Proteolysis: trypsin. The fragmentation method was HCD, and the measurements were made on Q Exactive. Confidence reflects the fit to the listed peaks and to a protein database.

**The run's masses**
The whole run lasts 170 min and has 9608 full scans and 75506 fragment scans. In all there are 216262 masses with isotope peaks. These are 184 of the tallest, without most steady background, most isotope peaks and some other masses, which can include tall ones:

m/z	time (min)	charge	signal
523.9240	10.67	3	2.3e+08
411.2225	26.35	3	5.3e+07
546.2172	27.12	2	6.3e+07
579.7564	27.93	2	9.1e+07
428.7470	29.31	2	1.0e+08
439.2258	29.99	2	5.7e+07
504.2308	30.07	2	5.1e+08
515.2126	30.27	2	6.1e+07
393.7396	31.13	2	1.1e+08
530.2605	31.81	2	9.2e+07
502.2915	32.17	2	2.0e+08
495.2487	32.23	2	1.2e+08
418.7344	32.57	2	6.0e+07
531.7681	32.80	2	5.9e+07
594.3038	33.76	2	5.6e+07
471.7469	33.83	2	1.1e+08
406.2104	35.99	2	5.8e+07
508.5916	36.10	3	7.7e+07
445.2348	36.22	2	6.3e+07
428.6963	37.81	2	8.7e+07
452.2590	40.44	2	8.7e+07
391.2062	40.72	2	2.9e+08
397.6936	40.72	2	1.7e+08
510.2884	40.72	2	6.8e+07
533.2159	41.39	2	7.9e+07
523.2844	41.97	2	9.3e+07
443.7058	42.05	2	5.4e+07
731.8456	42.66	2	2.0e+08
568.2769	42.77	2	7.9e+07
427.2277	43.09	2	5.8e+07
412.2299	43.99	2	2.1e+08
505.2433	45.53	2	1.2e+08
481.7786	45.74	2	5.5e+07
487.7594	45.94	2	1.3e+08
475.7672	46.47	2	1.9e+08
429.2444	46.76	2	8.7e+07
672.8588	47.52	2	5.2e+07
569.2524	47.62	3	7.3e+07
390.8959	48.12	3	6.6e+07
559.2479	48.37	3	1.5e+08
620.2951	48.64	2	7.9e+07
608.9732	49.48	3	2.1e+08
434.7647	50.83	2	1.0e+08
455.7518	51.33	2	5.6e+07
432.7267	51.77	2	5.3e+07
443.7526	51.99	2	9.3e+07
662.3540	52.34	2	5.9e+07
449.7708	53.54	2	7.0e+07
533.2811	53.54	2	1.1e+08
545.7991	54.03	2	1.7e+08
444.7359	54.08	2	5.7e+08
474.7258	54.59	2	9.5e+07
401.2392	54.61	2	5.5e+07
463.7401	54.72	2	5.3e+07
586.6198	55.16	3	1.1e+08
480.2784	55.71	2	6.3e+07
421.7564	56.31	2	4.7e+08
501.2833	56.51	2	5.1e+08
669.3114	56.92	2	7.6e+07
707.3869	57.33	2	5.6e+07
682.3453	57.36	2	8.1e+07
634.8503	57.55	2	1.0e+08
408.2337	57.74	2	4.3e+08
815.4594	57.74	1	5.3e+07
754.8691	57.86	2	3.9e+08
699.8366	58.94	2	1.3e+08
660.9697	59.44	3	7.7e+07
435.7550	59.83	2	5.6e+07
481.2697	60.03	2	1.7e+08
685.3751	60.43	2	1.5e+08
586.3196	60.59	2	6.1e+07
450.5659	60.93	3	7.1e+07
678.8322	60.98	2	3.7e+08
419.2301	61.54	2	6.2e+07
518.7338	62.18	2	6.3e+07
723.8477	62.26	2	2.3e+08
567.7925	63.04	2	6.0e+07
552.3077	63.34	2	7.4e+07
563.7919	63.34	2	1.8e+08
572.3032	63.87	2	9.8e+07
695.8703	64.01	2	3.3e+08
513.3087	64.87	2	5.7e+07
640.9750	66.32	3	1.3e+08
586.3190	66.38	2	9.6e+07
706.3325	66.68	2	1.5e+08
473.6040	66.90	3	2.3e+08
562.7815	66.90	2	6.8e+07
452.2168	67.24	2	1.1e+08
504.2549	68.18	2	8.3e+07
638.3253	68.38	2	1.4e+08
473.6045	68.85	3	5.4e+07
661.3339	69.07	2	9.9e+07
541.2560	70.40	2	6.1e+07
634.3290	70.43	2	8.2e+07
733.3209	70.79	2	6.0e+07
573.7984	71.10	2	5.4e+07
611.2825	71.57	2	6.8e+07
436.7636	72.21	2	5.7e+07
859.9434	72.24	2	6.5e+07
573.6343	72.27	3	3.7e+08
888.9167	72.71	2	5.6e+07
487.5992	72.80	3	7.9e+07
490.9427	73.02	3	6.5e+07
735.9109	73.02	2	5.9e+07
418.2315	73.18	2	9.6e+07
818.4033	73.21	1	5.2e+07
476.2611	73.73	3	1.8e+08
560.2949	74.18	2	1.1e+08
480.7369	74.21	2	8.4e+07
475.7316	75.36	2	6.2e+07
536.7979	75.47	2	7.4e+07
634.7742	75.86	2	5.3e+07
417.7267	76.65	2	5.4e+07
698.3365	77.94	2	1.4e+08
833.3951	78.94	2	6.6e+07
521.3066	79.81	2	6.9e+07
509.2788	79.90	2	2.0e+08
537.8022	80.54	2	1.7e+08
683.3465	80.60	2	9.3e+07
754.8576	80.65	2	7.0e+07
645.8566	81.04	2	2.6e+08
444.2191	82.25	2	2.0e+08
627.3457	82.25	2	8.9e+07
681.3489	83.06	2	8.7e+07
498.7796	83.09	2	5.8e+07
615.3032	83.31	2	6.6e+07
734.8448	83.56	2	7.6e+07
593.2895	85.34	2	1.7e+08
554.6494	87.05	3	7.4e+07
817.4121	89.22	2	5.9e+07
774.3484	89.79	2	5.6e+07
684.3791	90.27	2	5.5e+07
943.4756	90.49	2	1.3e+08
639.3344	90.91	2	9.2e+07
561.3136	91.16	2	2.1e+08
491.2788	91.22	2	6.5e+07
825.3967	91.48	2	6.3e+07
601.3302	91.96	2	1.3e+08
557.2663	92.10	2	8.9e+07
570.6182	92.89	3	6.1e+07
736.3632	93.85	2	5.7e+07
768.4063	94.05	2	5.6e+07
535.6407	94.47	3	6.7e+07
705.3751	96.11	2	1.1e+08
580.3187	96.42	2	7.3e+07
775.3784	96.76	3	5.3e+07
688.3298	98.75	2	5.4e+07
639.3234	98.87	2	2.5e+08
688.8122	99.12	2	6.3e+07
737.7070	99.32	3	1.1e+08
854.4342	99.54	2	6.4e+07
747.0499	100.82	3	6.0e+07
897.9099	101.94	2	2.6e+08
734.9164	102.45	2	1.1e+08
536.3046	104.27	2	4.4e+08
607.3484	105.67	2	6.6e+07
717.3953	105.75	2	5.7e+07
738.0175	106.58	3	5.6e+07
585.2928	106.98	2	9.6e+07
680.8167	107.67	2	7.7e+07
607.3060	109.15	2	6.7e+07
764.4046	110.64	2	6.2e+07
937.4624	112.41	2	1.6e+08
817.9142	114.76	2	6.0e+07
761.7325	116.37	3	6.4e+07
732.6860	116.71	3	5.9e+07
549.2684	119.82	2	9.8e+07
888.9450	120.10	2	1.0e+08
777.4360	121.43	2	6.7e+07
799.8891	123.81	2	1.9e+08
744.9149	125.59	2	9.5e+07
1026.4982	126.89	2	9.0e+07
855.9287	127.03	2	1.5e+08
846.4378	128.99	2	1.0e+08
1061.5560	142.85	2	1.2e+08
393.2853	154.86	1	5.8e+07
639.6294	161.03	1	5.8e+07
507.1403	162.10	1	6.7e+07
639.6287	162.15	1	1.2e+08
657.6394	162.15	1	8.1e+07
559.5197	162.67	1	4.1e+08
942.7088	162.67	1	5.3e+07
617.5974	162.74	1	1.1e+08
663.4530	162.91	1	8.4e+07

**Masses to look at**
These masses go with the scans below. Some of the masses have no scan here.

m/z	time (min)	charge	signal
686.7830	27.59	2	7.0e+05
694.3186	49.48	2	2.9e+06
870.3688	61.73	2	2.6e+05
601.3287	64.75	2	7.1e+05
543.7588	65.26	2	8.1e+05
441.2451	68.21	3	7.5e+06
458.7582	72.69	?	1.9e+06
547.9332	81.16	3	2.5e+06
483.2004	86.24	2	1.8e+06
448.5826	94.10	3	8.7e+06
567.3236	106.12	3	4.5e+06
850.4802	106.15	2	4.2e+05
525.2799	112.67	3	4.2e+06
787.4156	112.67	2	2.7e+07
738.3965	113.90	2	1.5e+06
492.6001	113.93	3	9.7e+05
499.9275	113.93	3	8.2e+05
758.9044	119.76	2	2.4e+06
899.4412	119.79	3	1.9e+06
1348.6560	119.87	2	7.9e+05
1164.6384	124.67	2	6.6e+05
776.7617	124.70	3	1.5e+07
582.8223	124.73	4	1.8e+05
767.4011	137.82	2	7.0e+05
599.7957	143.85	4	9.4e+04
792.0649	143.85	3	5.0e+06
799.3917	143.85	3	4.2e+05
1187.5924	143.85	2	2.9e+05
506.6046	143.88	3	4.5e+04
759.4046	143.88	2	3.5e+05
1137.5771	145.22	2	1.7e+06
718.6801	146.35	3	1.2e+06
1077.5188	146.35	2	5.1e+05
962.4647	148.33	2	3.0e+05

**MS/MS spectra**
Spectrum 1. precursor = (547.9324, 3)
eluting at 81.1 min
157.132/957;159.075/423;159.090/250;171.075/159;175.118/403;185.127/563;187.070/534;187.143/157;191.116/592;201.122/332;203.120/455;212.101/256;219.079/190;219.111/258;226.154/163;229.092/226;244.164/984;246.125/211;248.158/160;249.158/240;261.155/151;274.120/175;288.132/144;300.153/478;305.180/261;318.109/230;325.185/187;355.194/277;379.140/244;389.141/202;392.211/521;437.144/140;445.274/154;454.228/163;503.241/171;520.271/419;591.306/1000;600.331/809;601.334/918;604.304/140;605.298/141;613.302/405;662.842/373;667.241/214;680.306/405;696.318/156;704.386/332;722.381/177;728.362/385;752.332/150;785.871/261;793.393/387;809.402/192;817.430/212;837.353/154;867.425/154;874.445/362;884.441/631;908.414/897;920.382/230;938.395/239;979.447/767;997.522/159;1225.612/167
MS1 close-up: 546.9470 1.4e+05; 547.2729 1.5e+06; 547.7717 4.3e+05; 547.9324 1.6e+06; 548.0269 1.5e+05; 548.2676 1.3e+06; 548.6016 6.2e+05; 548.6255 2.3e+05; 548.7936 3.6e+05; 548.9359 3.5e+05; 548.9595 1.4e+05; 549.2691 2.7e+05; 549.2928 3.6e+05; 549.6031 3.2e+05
Best hit: not identified

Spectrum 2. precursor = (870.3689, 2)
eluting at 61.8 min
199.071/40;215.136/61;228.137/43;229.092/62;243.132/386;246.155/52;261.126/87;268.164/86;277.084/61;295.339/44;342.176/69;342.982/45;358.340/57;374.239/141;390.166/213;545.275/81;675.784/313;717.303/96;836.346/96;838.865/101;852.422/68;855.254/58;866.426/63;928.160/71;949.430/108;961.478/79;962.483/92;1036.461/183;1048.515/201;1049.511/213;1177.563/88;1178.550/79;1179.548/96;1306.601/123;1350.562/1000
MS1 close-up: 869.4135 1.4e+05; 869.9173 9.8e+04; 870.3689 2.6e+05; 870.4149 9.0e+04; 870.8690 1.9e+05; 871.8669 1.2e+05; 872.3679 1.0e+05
Best hit: IEM[Oxidation]PGC[Carbamidomethyl]SLC[Carbamidomethyl]MGNQAR, confident
Fragment annotation:
y2	246.155
y5	545.275
y7	836.346
y8	949.430
y9	1036.461
y12	1350.562
y12(2+)	675.784
b2	243.132
b3	390.166
a2	215.136
int. EM[Oxidation]	277.084

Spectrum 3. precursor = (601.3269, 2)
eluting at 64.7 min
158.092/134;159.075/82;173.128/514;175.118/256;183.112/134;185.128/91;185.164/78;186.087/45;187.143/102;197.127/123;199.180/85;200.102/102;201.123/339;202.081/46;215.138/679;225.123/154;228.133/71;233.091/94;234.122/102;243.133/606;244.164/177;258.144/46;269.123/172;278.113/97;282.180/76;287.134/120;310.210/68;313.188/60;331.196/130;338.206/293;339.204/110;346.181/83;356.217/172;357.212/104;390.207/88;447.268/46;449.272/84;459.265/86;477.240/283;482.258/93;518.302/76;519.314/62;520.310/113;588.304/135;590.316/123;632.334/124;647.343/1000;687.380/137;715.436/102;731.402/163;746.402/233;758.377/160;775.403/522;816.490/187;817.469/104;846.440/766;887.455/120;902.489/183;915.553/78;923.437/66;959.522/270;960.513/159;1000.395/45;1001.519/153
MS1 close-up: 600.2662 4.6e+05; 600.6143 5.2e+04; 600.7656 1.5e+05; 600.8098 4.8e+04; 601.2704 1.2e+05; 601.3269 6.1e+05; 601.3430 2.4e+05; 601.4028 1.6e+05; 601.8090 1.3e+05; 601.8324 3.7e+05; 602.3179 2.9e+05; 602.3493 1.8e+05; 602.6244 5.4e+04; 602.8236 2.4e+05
Best hit: ELLAQGISSQR, fairly confident
Fragment annotation:
y1	175.118
y3	390.207
y4	477.240
y6	647.343
y7	775.403
y8	846.440
y9	959.522
b2	243.133
b3	356.217
y1-NH3	158.092
y7-NH3	758.377
b2-H2O	225.123
b3-H2O	338.206
a2	215.138
int. IS-CO	173.128
int. IS-H2O	183.112
int. LA	185.128
int. QG	186.087
int. AQ	200.102
int. IS	201.123
int. GIS	258.144
int. LAQ	313.188

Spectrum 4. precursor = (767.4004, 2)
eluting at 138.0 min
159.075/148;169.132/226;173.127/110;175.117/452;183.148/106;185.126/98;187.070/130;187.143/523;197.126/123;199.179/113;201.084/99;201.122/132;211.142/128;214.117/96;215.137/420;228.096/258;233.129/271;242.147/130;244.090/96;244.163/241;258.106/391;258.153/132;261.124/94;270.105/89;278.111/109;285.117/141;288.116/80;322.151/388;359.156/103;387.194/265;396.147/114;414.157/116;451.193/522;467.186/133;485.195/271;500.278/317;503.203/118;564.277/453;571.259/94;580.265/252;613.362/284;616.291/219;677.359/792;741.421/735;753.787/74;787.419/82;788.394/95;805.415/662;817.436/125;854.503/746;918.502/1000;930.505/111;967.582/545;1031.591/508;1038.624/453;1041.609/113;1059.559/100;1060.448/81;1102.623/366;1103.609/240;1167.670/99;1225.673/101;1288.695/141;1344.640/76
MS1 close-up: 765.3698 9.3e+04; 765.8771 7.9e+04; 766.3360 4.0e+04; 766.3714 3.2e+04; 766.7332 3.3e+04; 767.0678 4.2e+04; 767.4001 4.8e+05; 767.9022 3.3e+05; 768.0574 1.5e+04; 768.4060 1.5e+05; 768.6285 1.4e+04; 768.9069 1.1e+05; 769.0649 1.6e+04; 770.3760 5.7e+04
Best hit: GSTGEALLQLLEM[Oxidation]R, confident
Fragment annotation:
y1	175.117
y2	322.151
y3	451.193
y4	564.277
y5	677.359
y6	805.415
y7	918.502
y8	1031.591
y9	1102.623
y11	1288.695
b6	503.203
b7	616.291
y2-CH4SO	258.153
y3-CH4SO	387.194
y4-CH4SO	500.278
y5-CH4SO	613.362
y6-CH4SO	741.421
y6-H2O	787.419
y6-NH3	788.394
y7-CH4SO	854.503
y8-CH4SO	967.582
y9-CH4SO	1038.624
y10-CH4SO	1167.670
b3-H2O	228.096
b4-H2O	285.117
b5-H2O	414.157
b6-H2O	485.195
int. TG	159.075
int. AL	185.126
int. GE	187.070
int. EA	201.084
int. LQ	242.147
int. GEA	258.106
int. TGE-H2O	270.105
int. TGE	288.116
int. TGEA	359.156

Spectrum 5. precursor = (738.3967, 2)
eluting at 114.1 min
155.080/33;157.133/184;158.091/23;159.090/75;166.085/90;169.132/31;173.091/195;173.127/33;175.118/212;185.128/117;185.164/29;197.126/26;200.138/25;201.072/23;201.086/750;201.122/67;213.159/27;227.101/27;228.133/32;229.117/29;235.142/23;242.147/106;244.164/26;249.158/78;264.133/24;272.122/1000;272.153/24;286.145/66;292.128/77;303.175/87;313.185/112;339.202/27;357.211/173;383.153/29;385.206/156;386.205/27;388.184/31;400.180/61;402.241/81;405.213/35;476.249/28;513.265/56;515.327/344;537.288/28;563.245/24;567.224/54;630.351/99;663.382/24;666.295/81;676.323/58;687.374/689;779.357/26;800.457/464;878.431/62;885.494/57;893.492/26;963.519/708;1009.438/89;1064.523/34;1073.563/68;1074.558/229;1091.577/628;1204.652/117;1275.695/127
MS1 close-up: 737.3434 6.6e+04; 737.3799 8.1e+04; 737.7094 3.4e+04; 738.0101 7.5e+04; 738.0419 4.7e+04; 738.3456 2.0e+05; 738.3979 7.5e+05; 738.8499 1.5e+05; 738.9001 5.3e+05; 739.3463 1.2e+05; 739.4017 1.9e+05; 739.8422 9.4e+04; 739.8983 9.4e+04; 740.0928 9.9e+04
Best hit: AEAIQYIGDLVQR, confident
Fragment annotation:
y1	175.118
y2	303.175
y3	402.241
y4	515.327
y5	630.351
y6	687.374
y7	800.457
y8	963.519
y9	1091.577
y10	1204.652
y11	1275.695
b2	201.086
b3	272.122
b4	385.206
b5	513.265
b6	676.323
y1-NH3	158.091
y9-H2O	1073.563
y9-H2O(2+)	537.288
a2	173.091
a4	357.211
int. AI-CO	157.133
int. AI	185.128
int. LV-CO	185.164
int. VQ-CO	200.138
int. DL-CO	201.122
int. LV	213.159
int. VQ	228.133
int. DL	229.117
int. IQ	242.147
int. QY-CO	264.133
int. QY	292.128
int. AIQ	313.185
int. IQY	405.213
int. AIQY	476.249

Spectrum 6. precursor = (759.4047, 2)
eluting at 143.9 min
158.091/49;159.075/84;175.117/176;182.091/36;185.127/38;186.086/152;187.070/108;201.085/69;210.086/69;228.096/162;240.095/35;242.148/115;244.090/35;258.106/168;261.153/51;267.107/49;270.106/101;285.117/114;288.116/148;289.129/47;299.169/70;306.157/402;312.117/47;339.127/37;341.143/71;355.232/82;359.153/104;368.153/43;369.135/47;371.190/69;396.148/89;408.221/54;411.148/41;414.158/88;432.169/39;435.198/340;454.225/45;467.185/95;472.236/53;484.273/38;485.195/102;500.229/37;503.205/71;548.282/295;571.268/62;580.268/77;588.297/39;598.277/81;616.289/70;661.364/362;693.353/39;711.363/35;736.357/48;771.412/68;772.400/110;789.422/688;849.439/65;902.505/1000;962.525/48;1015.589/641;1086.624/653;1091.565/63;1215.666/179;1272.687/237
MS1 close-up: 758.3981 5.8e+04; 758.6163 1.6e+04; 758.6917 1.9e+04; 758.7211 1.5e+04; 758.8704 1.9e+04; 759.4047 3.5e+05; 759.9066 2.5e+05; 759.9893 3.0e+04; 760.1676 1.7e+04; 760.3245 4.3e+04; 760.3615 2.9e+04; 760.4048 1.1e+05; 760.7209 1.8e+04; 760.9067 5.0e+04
Compared with scan 4, this peptide measures about 15.99 Da lighter. Recurring here: scan 4's b6, b7 and y1. Shifted by that mass: scan 4's y2 to 306.157, y3 to 435.198, y4 to 548.282, y5 to 661.364, y6 to 789.422.
Best hit: GSTGEALLQLLEMR, confident
Fragment annotation:
y1	175.117
y2	306.157
y3	435.198
y4	548.282
y5	661.364
y6	789.422
y7	902.505
y8	1015.589
y9	1086.624
y10	1215.666
y11	1272.687
b5	432.169
b6	503.205
b7	616.289
y1-NH3	158.091
y2-NH3	289.129
y6-H2O	771.412
y6-NH3	772.400
b3-H2O	228.096
b4-H2O	285.117
b5-H2O	414.158
b6-H2O	485.195
b7-H2O	598.277
b8-H2O	711.363
a7	588.297
int. TG	159.075
int. AL	185.127
int. GE	187.070
int. EA	201.085
int. GEA-H2O	240.095
int. LQ	242.148
int. GEA	258.106
int. TGE-H2O	270.106
int. TGE	288.116
int. LLQ	355.232
int. TGEA	359.153
int. GEAL	371.190
int. QLLE	484.273

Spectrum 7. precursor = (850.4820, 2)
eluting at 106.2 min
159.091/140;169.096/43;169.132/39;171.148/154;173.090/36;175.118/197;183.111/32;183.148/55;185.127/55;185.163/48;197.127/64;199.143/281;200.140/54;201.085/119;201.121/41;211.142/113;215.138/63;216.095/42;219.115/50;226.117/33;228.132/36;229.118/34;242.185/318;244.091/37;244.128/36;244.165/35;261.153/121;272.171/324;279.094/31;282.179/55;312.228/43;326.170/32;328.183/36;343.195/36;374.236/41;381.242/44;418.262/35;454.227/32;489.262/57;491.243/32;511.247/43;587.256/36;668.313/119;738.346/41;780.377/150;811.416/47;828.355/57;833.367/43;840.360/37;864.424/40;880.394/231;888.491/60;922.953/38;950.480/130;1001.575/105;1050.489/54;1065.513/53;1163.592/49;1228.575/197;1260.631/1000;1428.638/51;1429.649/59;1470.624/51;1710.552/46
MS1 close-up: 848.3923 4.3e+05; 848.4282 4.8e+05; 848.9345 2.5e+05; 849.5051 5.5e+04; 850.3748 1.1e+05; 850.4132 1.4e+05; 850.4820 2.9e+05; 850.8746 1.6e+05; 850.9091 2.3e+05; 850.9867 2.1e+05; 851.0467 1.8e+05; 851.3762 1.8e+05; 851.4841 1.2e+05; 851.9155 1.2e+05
Best hit: VVLKPLAVPDMQFSR, confident
Fragment annotation:
y1	175.118
y5	668.313
y7	880.394
y9	1050.489
y10	1163.592
y11	1260.631
b2	199.143
b3	312.228
a2	171.148
int. PLA	282.179

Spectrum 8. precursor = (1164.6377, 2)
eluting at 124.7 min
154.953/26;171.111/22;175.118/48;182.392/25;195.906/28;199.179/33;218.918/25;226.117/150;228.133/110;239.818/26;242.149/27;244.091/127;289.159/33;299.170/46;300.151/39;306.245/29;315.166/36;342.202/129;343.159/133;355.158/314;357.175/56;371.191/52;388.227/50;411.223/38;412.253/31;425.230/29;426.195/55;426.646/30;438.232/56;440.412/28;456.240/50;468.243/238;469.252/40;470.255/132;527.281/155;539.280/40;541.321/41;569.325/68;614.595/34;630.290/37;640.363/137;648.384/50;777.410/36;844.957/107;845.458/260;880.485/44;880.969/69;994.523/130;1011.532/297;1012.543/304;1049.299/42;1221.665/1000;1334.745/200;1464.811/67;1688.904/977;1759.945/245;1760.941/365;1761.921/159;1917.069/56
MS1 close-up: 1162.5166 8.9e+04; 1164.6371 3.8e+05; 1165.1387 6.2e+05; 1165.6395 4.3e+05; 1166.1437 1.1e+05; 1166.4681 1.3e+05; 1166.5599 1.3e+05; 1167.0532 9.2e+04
Best hit: LLDAGVAPQEIPLPHEFLVNR, confident
Fragment annotation:
y1	175.118
y2	289.159
y3	388.227
y5	648.384
y8	1011.532
y10	1221.665
y11	1334.745
y14	1688.904
y14(2+)	844.957
y15	1759.945
y15(2+)	880.485
b3	342.202
b5	470.255
b6	569.325
b7	640.363
b10	994.523
a2	199.179
int. VA	171.111
int. PQ	226.117
int. AGV	228.133
int. DAG	244.091
int. AGVA	299.170
int. DAGV	343.159
int. PQE	355.158
int. LDAG	357.175
int. QEI	371.191
int. APQE	426.195
int. PQEI	468.243
y8 isotope	1012.543
y15 isotope	1760.941

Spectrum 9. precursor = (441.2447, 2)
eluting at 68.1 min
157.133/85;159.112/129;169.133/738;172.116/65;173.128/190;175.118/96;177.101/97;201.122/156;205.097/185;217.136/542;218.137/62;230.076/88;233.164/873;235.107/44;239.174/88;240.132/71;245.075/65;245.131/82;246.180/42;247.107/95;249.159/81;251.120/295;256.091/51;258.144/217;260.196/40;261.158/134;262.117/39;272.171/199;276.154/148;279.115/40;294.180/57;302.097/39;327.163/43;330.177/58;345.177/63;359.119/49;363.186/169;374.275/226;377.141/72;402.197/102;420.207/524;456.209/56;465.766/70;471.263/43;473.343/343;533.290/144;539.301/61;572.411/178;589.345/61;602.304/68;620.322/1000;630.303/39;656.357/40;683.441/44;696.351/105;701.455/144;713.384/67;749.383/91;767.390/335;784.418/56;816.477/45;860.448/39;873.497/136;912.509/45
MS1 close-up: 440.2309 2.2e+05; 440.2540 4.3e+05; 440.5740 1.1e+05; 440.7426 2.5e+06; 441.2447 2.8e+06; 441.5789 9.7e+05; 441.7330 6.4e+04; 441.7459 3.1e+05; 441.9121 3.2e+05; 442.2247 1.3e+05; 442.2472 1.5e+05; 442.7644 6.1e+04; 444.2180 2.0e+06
Best hit: no confident match

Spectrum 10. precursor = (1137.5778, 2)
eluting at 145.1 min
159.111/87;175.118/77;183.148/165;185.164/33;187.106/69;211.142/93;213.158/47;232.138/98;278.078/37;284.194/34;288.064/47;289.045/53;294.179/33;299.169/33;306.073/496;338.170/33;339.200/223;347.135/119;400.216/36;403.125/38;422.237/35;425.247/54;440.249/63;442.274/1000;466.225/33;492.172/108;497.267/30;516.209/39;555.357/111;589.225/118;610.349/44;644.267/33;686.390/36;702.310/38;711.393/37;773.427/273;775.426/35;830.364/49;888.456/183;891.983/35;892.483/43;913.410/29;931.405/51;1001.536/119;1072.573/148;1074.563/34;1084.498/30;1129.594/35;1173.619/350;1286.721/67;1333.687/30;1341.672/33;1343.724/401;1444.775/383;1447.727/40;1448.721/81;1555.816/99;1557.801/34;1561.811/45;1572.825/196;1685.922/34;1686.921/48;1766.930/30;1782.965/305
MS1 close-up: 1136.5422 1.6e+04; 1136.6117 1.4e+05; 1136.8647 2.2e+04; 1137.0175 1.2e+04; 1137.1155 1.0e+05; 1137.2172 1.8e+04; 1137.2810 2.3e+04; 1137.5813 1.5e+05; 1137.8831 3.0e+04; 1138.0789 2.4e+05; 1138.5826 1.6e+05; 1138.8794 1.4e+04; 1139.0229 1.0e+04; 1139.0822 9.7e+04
Best hit: unassigned

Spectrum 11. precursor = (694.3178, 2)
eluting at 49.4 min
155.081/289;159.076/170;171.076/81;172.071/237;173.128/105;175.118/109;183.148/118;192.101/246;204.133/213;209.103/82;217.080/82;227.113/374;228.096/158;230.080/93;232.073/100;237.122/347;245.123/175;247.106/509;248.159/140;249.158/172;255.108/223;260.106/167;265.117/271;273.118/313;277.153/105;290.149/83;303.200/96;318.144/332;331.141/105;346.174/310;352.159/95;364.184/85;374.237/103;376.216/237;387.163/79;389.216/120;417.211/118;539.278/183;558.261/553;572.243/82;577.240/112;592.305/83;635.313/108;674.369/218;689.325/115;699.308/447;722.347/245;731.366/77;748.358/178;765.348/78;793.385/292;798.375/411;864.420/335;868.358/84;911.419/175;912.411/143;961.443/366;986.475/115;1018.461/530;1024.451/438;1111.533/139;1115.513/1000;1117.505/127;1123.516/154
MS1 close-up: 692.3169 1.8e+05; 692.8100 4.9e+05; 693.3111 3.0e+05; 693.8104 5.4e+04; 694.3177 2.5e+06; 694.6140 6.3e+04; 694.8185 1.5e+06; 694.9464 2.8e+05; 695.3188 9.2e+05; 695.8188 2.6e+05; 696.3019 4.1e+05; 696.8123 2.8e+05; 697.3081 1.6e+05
Best hit: GGGTPGYVC[Carbamidomethyl]YGATK, confident
Fragment annotation:
y2	248.159
y4	376.216
y5	539.278
y6	699.308
y7	798.375
y8	961.443
y9	1018.461
y10	1115.513
y10(2+)	558.261
b3	172.071
b4	273.118
b8	689.325
b4-H2O	255.108
b5-H2O	352.159
b7-H2O	572.243
a4	245.123
int. PGY	318.144
int. PGYV	417.211
int. PGYVC[Carbamidomethyl]	577.240

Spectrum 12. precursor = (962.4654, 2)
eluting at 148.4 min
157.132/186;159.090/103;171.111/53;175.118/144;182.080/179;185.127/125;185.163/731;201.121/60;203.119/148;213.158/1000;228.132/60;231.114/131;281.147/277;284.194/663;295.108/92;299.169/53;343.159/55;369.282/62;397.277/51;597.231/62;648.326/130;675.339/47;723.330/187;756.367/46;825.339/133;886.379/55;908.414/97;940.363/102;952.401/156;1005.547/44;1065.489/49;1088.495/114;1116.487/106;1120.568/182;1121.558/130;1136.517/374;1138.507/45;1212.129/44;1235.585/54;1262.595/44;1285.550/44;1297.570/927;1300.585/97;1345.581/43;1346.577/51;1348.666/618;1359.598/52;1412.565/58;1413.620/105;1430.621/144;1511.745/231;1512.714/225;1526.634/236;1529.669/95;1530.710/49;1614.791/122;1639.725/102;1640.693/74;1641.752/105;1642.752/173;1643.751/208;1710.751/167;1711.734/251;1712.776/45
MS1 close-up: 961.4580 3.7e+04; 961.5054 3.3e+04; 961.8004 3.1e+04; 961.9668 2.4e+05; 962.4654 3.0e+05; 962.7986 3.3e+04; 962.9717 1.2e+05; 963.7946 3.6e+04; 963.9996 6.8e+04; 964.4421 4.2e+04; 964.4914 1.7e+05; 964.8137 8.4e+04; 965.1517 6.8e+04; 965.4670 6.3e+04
Best hit: no reliable match

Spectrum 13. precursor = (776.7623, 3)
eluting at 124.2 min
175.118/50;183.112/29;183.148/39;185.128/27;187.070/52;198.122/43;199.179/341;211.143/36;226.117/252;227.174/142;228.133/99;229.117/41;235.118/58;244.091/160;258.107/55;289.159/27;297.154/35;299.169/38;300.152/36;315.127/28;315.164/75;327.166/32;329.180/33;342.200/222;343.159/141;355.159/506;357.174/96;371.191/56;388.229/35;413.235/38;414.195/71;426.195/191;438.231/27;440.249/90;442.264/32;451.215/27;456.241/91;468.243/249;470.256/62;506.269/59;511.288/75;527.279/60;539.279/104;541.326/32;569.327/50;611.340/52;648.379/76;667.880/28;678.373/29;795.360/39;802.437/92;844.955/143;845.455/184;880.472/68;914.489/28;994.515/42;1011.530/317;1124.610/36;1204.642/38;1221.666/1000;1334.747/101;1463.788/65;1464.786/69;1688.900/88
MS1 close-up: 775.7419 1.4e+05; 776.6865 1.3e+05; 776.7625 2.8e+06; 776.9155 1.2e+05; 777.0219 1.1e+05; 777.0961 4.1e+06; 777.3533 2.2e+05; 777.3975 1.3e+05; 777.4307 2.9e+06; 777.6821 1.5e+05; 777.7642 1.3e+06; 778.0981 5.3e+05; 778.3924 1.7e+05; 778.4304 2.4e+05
The same neutral mass as scan 8, at another charge and at about the same time. The peaks in common include scan 8's y3, y5, y8, y10, y11, y14, y14(2+) and y15(2+).
Best hit: LLDAGVAPQEIPLPHEFLVNR, confident
Fragment annotation:
y1	175.118
y2	289.159
y3	388.229
y5	648.379
y8	1011.530
y8(2+)	506.269
y9	1124.610
y10	1221.666
y10(2+)	611.340
y11	1334.747
y11(2+)	667.880
y12	1463.788
y14	1688.900
y14(2+)	844.955
y15(2+)	880.472
b2	227.174
b3	342.200
b4	413.235
b5	470.256
b6	569.327
b10	994.515
b12	1204.642
a2	199.179
a5	442.264
int. IP-CO	183.148
int. DA	187.070
int. PQ-CO	198.122
int. IP	211.143
int. PQ	226.117
int. AGV	228.133
int. LD	229.117
int. PH	235.118
int. DAG	244.091
int. QE	258.107
int. APQ	297.154
int. AGVA	299.169
int. LDA	300.152
int. DAGV	343.159
int. PQE	355.159
int. LDAG	357.174
int. QEI	371.191
int. APQE	426.195
int. PQEI	468.243
int. PQEIPL	678.373
y14(2+) isotope	845.455
y12 isotope	1464.786

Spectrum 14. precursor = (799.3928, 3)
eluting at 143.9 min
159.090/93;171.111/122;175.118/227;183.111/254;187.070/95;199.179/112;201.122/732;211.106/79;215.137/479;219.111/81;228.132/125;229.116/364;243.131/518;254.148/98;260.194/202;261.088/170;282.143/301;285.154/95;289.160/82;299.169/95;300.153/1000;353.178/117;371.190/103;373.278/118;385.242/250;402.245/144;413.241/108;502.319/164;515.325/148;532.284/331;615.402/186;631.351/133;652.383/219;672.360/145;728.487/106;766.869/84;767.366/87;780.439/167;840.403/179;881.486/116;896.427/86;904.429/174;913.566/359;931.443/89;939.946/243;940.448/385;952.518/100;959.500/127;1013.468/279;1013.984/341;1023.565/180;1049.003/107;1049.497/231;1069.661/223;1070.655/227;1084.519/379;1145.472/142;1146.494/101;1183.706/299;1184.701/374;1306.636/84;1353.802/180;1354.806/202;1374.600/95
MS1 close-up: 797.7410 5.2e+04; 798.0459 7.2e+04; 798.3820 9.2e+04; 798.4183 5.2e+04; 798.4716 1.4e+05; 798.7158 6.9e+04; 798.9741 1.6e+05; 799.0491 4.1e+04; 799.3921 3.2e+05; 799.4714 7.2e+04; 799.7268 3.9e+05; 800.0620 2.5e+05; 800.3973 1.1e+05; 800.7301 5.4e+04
Best hit: EVAAFAQFGSDLDAATQHLLNR, carrying a sodium ion in place of a proton (+21.982 Da) at an undetermined site, fairly confident
Fragment annotation:
y1	175.118
y2	289.160
y3	402.245
y4	515.325
y5	652.383
y6	780.439
y7	881.486
y8	952.518
y9	1023.565
y14(2+)	766.869
y15(2+)	840.403
y16(2+)	904.429
y17(2+)	939.946
y19(2+)	1049.003
y20(2+)	1084.519
b2	229.116
b3	300.153
b4	371.190
b11	1145.472
y17-NH3(2+)	931.443
b2-H2O	211.106
b3-H2O	282.143
b4-H2O	353.178
a2	201.122
int. VA	171.111
int. DA	187.070
int. AF	219.111
int. LN	228.132
y14(2+) isotope	767.366
y17(2+) isotope	940.448
y19(2+) isotope	1049.497

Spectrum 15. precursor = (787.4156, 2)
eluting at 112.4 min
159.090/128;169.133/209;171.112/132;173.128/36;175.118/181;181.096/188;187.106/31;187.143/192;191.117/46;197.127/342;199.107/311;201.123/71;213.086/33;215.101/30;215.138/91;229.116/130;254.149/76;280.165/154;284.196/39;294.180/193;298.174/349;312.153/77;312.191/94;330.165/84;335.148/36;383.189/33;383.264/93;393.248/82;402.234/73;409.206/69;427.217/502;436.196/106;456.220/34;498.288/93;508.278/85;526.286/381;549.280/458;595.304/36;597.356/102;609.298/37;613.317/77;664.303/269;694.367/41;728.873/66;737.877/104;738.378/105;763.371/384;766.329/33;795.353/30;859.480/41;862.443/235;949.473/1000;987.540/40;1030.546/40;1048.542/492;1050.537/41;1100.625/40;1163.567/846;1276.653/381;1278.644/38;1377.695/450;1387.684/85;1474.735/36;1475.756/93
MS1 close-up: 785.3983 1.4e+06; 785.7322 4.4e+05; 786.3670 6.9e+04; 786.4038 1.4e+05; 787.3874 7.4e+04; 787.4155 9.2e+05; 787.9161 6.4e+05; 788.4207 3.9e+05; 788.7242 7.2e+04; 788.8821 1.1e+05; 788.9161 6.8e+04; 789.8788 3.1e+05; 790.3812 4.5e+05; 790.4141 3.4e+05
Best hit: VPTIDVSVVDLTC[Carbamidomethyl]R, confident
Fragment annotation:
y1	175.118
y2	335.148
y3	436.196
y4	549.280
y5	664.303
y6	763.371
y7	862.443
y8	949.473
y9	1048.542
y10	1163.567
y11	1276.653
y12	1377.695
y13	1474.735
y13(2+)	737.877
b2	197.127
b3	298.174
b5	526.286
y13-H2O(2+)	728.873
b3-H2O	280.165
b4-H2O	393.248
b5-H2O	508.278
b7-H2O	694.367
a2	169.133
a5	498.288
int. PT-CO	171.112
int. PT-H2O	181.096
int. VS	187.106
int. TI-CO	187.143
int. PT	199.107
int. ID-CO	201.123
int. DV	215.101
int. TI	215.138
int. ID	229.116
int. PTI-H2O	294.180
int. TID-H2O	312.153
int. PTI	312.191
int. TID	330.165
int. PTID	427.217
int. PTIDVS	613.317
y13(2+) isotope	738.378

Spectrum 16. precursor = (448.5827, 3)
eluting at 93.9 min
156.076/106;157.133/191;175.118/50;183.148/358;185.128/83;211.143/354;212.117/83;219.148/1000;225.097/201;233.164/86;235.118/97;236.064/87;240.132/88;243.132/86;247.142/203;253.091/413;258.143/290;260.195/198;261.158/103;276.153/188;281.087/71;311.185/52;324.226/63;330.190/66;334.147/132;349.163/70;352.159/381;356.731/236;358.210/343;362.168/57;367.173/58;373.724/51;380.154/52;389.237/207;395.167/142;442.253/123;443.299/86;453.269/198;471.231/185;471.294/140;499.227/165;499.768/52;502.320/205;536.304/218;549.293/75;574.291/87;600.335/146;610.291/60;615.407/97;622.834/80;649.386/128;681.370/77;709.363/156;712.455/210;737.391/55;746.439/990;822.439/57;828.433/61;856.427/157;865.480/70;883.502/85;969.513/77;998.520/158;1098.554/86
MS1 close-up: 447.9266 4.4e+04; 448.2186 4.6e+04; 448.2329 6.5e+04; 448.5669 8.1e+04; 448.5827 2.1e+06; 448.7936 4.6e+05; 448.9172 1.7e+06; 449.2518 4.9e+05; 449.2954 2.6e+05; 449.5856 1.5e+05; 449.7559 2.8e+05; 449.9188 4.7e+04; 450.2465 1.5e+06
Best hit: VFVDHPLFLEK, confident
Fragment annotation:
y2	276.153
y3	389.237
y4	536.304
y5	649.386
y6	746.439
y6(2+)	373.724
y7	883.502
y7(2+)	442.253
y8	998.520
y8(2+)	499.768
y9(2+)	549.293
y10(2+)	622.834
b2	247.142
y2-H2O	258.143
y7-H2O	865.480
a2	219.148
int. VDH	352.159
int. PLF	358.210
int. FVD	362.168
int. PLFL	471.294
int. FVDH	499.227
int. PLFLE	600.335

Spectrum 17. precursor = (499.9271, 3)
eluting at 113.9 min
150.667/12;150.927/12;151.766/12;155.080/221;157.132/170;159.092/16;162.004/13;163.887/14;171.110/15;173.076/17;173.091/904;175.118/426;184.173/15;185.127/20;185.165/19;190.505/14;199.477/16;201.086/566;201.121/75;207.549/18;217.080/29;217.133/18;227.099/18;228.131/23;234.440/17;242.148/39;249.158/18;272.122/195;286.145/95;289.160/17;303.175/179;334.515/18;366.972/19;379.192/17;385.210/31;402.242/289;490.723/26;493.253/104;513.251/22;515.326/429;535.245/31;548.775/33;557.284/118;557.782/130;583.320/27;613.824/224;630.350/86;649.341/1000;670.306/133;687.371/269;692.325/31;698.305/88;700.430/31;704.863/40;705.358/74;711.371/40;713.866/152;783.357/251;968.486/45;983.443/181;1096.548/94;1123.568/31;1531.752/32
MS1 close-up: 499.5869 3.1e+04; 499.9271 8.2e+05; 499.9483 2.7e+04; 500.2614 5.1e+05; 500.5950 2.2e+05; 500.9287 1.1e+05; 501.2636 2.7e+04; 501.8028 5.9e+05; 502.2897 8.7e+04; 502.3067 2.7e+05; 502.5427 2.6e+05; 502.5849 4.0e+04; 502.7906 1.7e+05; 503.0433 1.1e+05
Best hit: unknown

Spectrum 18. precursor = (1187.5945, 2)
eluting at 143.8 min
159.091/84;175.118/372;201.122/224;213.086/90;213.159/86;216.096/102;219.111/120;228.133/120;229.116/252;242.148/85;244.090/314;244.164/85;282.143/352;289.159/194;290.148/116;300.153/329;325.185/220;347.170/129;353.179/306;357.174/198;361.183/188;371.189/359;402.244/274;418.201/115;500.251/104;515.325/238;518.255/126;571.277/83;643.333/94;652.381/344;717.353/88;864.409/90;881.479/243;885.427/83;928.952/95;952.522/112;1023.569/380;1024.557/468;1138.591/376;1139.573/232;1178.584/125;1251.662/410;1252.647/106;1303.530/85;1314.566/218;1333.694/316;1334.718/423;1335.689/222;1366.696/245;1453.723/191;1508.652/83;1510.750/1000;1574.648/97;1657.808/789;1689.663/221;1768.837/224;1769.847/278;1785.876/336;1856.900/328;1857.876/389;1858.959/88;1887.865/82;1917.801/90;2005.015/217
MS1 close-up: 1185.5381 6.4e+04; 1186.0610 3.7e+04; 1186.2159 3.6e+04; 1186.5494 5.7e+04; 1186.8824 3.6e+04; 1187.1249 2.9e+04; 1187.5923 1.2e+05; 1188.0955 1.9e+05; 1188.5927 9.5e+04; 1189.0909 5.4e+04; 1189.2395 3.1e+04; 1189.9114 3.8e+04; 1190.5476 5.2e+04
Against scan 14, this peptide measures about 21.98 Da lighter. The peaks in common include that scan's y1, y2, y3, y4, y5, y7, y8 and y9. Moved by the same mass, divided by the ion's charge: that scan's y17(2+) to 928.952.
Best hit: EVAAFAQFGSDLDAATQHLLNR, confident
Fragment annotation:
y1	175.118
y2	289.159
y3	402.244
y4	515.325
y5	652.381
y7	881.479
y8	952.522
y9	1023.569
y10	1138.591
y11	1251.662
y12	1366.696
y13	1453.723
y14	1510.750
y15	1657.808
y16	1785.876
y17	1856.900
y17(2+)	928.952
b2	229.116
b3	300.153
b4	371.189
b5	518.255
b7	717.353
b8	864.409
y16-NH3	1768.837
b3-H2O	282.143
b4-H2O	353.179
b5-H2O	500.251
b6-H2O	571.277
a2	201.122
p-H2O(2+)	1178.584
int. AF	219.111
int. LN	228.133
int. VAA	242.148
int. AAF	290.148
int. FAQ	347.170
int. AAFA	361.183
int. AFAQ	418.201
y16-NH3 isotope	1769.847

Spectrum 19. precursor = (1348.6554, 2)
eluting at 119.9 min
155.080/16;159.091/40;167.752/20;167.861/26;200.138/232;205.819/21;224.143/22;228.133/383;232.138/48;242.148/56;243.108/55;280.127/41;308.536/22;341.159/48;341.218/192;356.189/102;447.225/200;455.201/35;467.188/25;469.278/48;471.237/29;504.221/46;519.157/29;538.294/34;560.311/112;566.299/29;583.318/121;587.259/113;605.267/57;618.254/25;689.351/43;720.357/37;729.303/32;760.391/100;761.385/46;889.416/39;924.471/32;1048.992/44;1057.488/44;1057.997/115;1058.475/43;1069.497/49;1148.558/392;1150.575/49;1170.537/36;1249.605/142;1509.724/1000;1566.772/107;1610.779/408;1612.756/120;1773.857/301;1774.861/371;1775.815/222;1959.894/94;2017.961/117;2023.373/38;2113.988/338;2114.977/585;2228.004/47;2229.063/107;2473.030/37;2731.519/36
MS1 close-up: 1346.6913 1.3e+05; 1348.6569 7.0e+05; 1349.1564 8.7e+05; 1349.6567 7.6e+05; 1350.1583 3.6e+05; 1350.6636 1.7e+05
Best hit: NIIQNPGWYTPYTPYQAEISQGR, confident
Fragment annotation:
y2	232.138
y4	447.225
y5	560.311
y6	689.351
y7	760.391
y10	1148.558
y11	1249.605
y13	1509.724
y14	1610.779
y15	1773.857
y16	1959.894
y18	2113.988
y18(2+)	1057.488
y19	2228.004
b2	228.133
b3	341.218
b4	469.278
b5	583.318
y18-NH3(2+)	1048.992
b5-NH3	566.299
b7-NH3	720.357
b9-NH3	1069.497
b10-NH3	1170.537
a2	200.138
int. PG	155.080
int. IQ	242.148
int. QN	243.108
int. PGW	341.159
int. IQN	356.189
int. NPGW	455.201
int. PGWY	504.221
int. PGWYT	605.267
imm W	159.091
y15 isotope	1774.861
y18 isotope	2114.977

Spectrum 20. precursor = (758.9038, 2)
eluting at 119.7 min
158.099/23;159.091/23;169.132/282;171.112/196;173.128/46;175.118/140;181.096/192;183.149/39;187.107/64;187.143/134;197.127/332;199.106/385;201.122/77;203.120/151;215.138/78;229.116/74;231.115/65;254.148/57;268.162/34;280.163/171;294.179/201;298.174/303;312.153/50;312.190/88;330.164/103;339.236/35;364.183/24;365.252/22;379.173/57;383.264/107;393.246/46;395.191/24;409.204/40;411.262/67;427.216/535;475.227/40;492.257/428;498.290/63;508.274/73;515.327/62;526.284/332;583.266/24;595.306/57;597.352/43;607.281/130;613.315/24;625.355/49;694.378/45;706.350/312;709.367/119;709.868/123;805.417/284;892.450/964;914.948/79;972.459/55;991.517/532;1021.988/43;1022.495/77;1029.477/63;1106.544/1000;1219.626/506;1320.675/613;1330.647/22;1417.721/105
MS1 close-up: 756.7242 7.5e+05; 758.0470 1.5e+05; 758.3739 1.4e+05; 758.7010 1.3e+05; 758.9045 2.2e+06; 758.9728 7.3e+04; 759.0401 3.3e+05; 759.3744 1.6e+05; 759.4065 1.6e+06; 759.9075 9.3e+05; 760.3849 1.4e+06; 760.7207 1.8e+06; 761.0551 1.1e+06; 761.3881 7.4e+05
Against scan 15, this peptide measures about 57.02 Da lighter. The peaks in common include scan 15's b2, b3, b5 and y1. Moved by the same mass: scan 15's y3 to 379.173, y4 to 492.257, y5 to 607.281, y6 to 706.350, y7 to 805.417.
Best hit: VPTIDVSVVDLTCR, confident
Fragment annotation:
y1	175.118
y3	379.173
y4	492.257
y5	607.281
y6	706.350
y7	805.417
y8	892.450
y9	991.517
y10	1106.544
y11	1219.626
y12	1320.675
y13	1417.721
y13(2+)	709.367
b2	197.127
b3	298.174
b4	411.262
b5	526.284
b6	625.355
y4-NH3	475.227
b3-H2O	280.163
b4-H2O	393.246
b5-H2O	508.274
b7-H2O	694.378
a2	169.132
a4	383.264
a5	498.290
a6	597.352
int. PT-CO	171.112
int. PT-H2O	181.096
int. VS	187.107
int. TI-CO	187.143
int. PT	199.106
int. ID-CO	201.122
int. TI	215.138
int. ID	229.116
int. PTI-H2O	294.179
int. TID-H2O	312.153
int. PTI	312.190
int. TID	330.164
int. PTID	427.216
int. PTIDVS	613.315
y13(2+) isotope	709.868

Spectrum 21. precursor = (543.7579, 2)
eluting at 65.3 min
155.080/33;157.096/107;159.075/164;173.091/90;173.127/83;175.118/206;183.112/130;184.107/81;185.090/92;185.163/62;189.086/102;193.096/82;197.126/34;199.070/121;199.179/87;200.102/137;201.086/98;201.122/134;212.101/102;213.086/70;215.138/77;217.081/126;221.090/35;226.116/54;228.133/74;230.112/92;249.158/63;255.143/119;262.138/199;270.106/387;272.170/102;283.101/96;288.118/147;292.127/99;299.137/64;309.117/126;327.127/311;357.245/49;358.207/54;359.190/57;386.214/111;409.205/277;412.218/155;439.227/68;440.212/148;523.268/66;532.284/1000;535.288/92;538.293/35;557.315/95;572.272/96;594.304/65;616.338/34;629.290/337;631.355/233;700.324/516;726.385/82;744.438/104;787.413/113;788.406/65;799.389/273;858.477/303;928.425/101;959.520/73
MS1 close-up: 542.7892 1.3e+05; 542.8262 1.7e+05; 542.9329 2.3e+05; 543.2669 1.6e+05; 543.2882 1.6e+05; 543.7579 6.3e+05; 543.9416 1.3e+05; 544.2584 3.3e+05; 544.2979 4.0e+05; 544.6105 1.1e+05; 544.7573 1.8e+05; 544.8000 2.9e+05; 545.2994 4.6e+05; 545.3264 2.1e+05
Best hit: ASEVAGYFDK, confident
Fragment annotation:
y2	262.138
y3	409.205
y4	572.272
y5	629.290
y6	700.324
y7	799.389
y8	928.425
b2	159.075
b3	288.118
b3-H2O	270.106
b5-H2O	440.212
int. VAG	228.133
int. AGY	292.127

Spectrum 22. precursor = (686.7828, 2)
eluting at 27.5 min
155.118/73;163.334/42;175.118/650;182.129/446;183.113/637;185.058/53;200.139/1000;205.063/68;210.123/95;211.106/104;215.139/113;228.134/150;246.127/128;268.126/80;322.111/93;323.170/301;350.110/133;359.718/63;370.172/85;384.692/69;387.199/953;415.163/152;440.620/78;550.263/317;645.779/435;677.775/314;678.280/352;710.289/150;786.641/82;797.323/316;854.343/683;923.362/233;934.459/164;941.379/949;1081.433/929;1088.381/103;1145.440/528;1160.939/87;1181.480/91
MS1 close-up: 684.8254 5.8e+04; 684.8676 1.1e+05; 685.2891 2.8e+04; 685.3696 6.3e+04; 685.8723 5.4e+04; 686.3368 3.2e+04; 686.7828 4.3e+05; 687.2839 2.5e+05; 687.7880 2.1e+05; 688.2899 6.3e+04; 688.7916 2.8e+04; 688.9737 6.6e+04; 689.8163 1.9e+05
Best hit: QVGM[Oxidation]SGSC[Carbamidomethyl]YPDR, confident
Fragment annotation:
y1	175.118
y3	387.199
y4	550.263
y5	710.289
y6	797.323
y7	854.343
y8	941.379
y10	1145.440
b2	228.134
y3-NH3	370.172
y8-H2O	923.362
y10-CH4SO	1081.433
b2-H2O	210.123
b2-NH3	211.106
b3-NH3	268.126
b4-NH3	415.163
a2	200.139
p-H2O(2+)	677.775
int. GM[Oxidation]	205.063
p-H2O(2+) isotope	678.280

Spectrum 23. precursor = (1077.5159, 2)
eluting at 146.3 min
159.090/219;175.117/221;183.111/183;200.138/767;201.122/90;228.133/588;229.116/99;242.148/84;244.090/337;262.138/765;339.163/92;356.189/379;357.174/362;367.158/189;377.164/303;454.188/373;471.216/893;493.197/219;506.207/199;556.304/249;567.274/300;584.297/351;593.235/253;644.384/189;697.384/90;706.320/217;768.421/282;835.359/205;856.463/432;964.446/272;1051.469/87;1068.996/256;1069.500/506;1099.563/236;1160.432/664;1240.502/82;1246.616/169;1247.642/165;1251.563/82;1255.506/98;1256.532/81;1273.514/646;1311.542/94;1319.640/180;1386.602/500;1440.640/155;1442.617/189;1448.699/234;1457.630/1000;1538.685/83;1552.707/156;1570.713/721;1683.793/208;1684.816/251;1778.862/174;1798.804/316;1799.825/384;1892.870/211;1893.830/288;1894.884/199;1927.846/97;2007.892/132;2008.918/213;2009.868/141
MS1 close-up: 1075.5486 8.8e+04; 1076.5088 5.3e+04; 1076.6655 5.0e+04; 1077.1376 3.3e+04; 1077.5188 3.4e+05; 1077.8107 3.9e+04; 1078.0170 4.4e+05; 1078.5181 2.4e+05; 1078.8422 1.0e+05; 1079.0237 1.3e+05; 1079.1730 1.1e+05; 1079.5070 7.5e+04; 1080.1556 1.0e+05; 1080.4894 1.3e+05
Best hit: NLQDIIAILGMDELSEDDK with a sodium ion in place of a proton (+21.982 Da); the site is not settled, fairly confident
Fragment annotation:
y2	262.138
y3	377.164
y4	506.207
y5	593.235
y6	706.320
y7	835.359
y10	1160.432
y11	1273.514
y12	1386.602
y13	1457.630
y14	1570.713
y15	1683.793
y16	1798.804
b2	228.133
b3	356.189
b4	471.216
b5	584.297
b6	697.384
b7	768.421
b12	1319.640
b13	1448.699
b17	1892.870
b18	2007.892
y11-H2O	1255.506
y14-H2O	1552.707
b3-NH3	339.163
b4-NH3	454.188
b5-NH3	567.274
a2	200.138
a5	556.304
p-NH3(2+)	1068.996
int. LS-H2O	183.111
int. LS	201.122
int. DI	229.116
int. LQ	242.148
int. QD	244.090
int. LQD	357.174
p-NH3(2+) isotope	1069.500

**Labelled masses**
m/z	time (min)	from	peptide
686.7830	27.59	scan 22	QVGM[Oxidation]SGSC[Carbamidomethyl]YPDR
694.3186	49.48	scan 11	GGGTPGYVC[Carbamidomethyl]YGATK
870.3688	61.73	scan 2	IEM[Oxidation]PGC[Carbamidomethyl]SLC[Carbamidomethyl]MGNQAR
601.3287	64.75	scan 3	ELLAQGISSQR
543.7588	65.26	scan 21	ASEVAGYFDK
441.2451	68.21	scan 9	no label
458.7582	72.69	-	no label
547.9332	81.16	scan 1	no label
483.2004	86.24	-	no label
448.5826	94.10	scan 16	VFVDHPLFLEK
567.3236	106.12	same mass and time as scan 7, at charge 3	VVLKPLAVPDMQFSR
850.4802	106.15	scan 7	VVLKPLAVPDMQFSR
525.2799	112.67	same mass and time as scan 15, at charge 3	VPTIDVSVVDLTC[Carbamidomethyl]R
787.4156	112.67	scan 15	VPTIDVSVVDLTC[Carbamidomethyl]R
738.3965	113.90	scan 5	AEAIQYIGDLVQR
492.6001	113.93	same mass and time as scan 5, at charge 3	AEAIQYIGDLVQR
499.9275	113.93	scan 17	no label
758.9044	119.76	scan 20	VPTIDVSVVDLTCR
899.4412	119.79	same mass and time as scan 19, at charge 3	NIIQNPGWYTPYTPYQAEISQGR
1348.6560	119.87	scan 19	NIIQNPGWYTPYTPYQAEISQGR
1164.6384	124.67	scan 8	LLDAGVAPQEIPLPHEFLVNR
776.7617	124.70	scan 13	LLDAGVAPQEIPLPHEFLVNR
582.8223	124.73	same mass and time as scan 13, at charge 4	LLDAGVAPQEIPLPHEFLVNR
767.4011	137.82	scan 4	GSTGEALLQLLEM[Oxidation]R
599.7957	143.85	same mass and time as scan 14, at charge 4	EVAAFAQFGSDLDAATQHLLNR with a sodium ion in place of a proton (+21.982 Da); the site is not settled
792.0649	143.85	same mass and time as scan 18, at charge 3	EVAAFAQFGSDLDAATQHLLNR
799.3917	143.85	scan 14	EVAAFAQFGSDLDAATQHLLNR with a sodium ion in place of a proton (+21.982 Da); the site is not settled
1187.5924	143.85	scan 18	EVAAFAQFGSDLDAATQHLLNR
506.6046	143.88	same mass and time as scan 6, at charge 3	GSTGEALLQLLEMR
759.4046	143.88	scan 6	GSTGEALLQLLEMR
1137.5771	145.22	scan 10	no label
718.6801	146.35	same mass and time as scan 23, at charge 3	NLQDIIAILGMDELSEDDK, carrying a sodium ion in place of a proton (+21.982 Da) at an undetermined site
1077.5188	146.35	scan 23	NLQDIIAILGMDELSEDDK, carrying a sodium ion in place of a proton (+21.982 Da) at an undetermined site
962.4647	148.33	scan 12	no label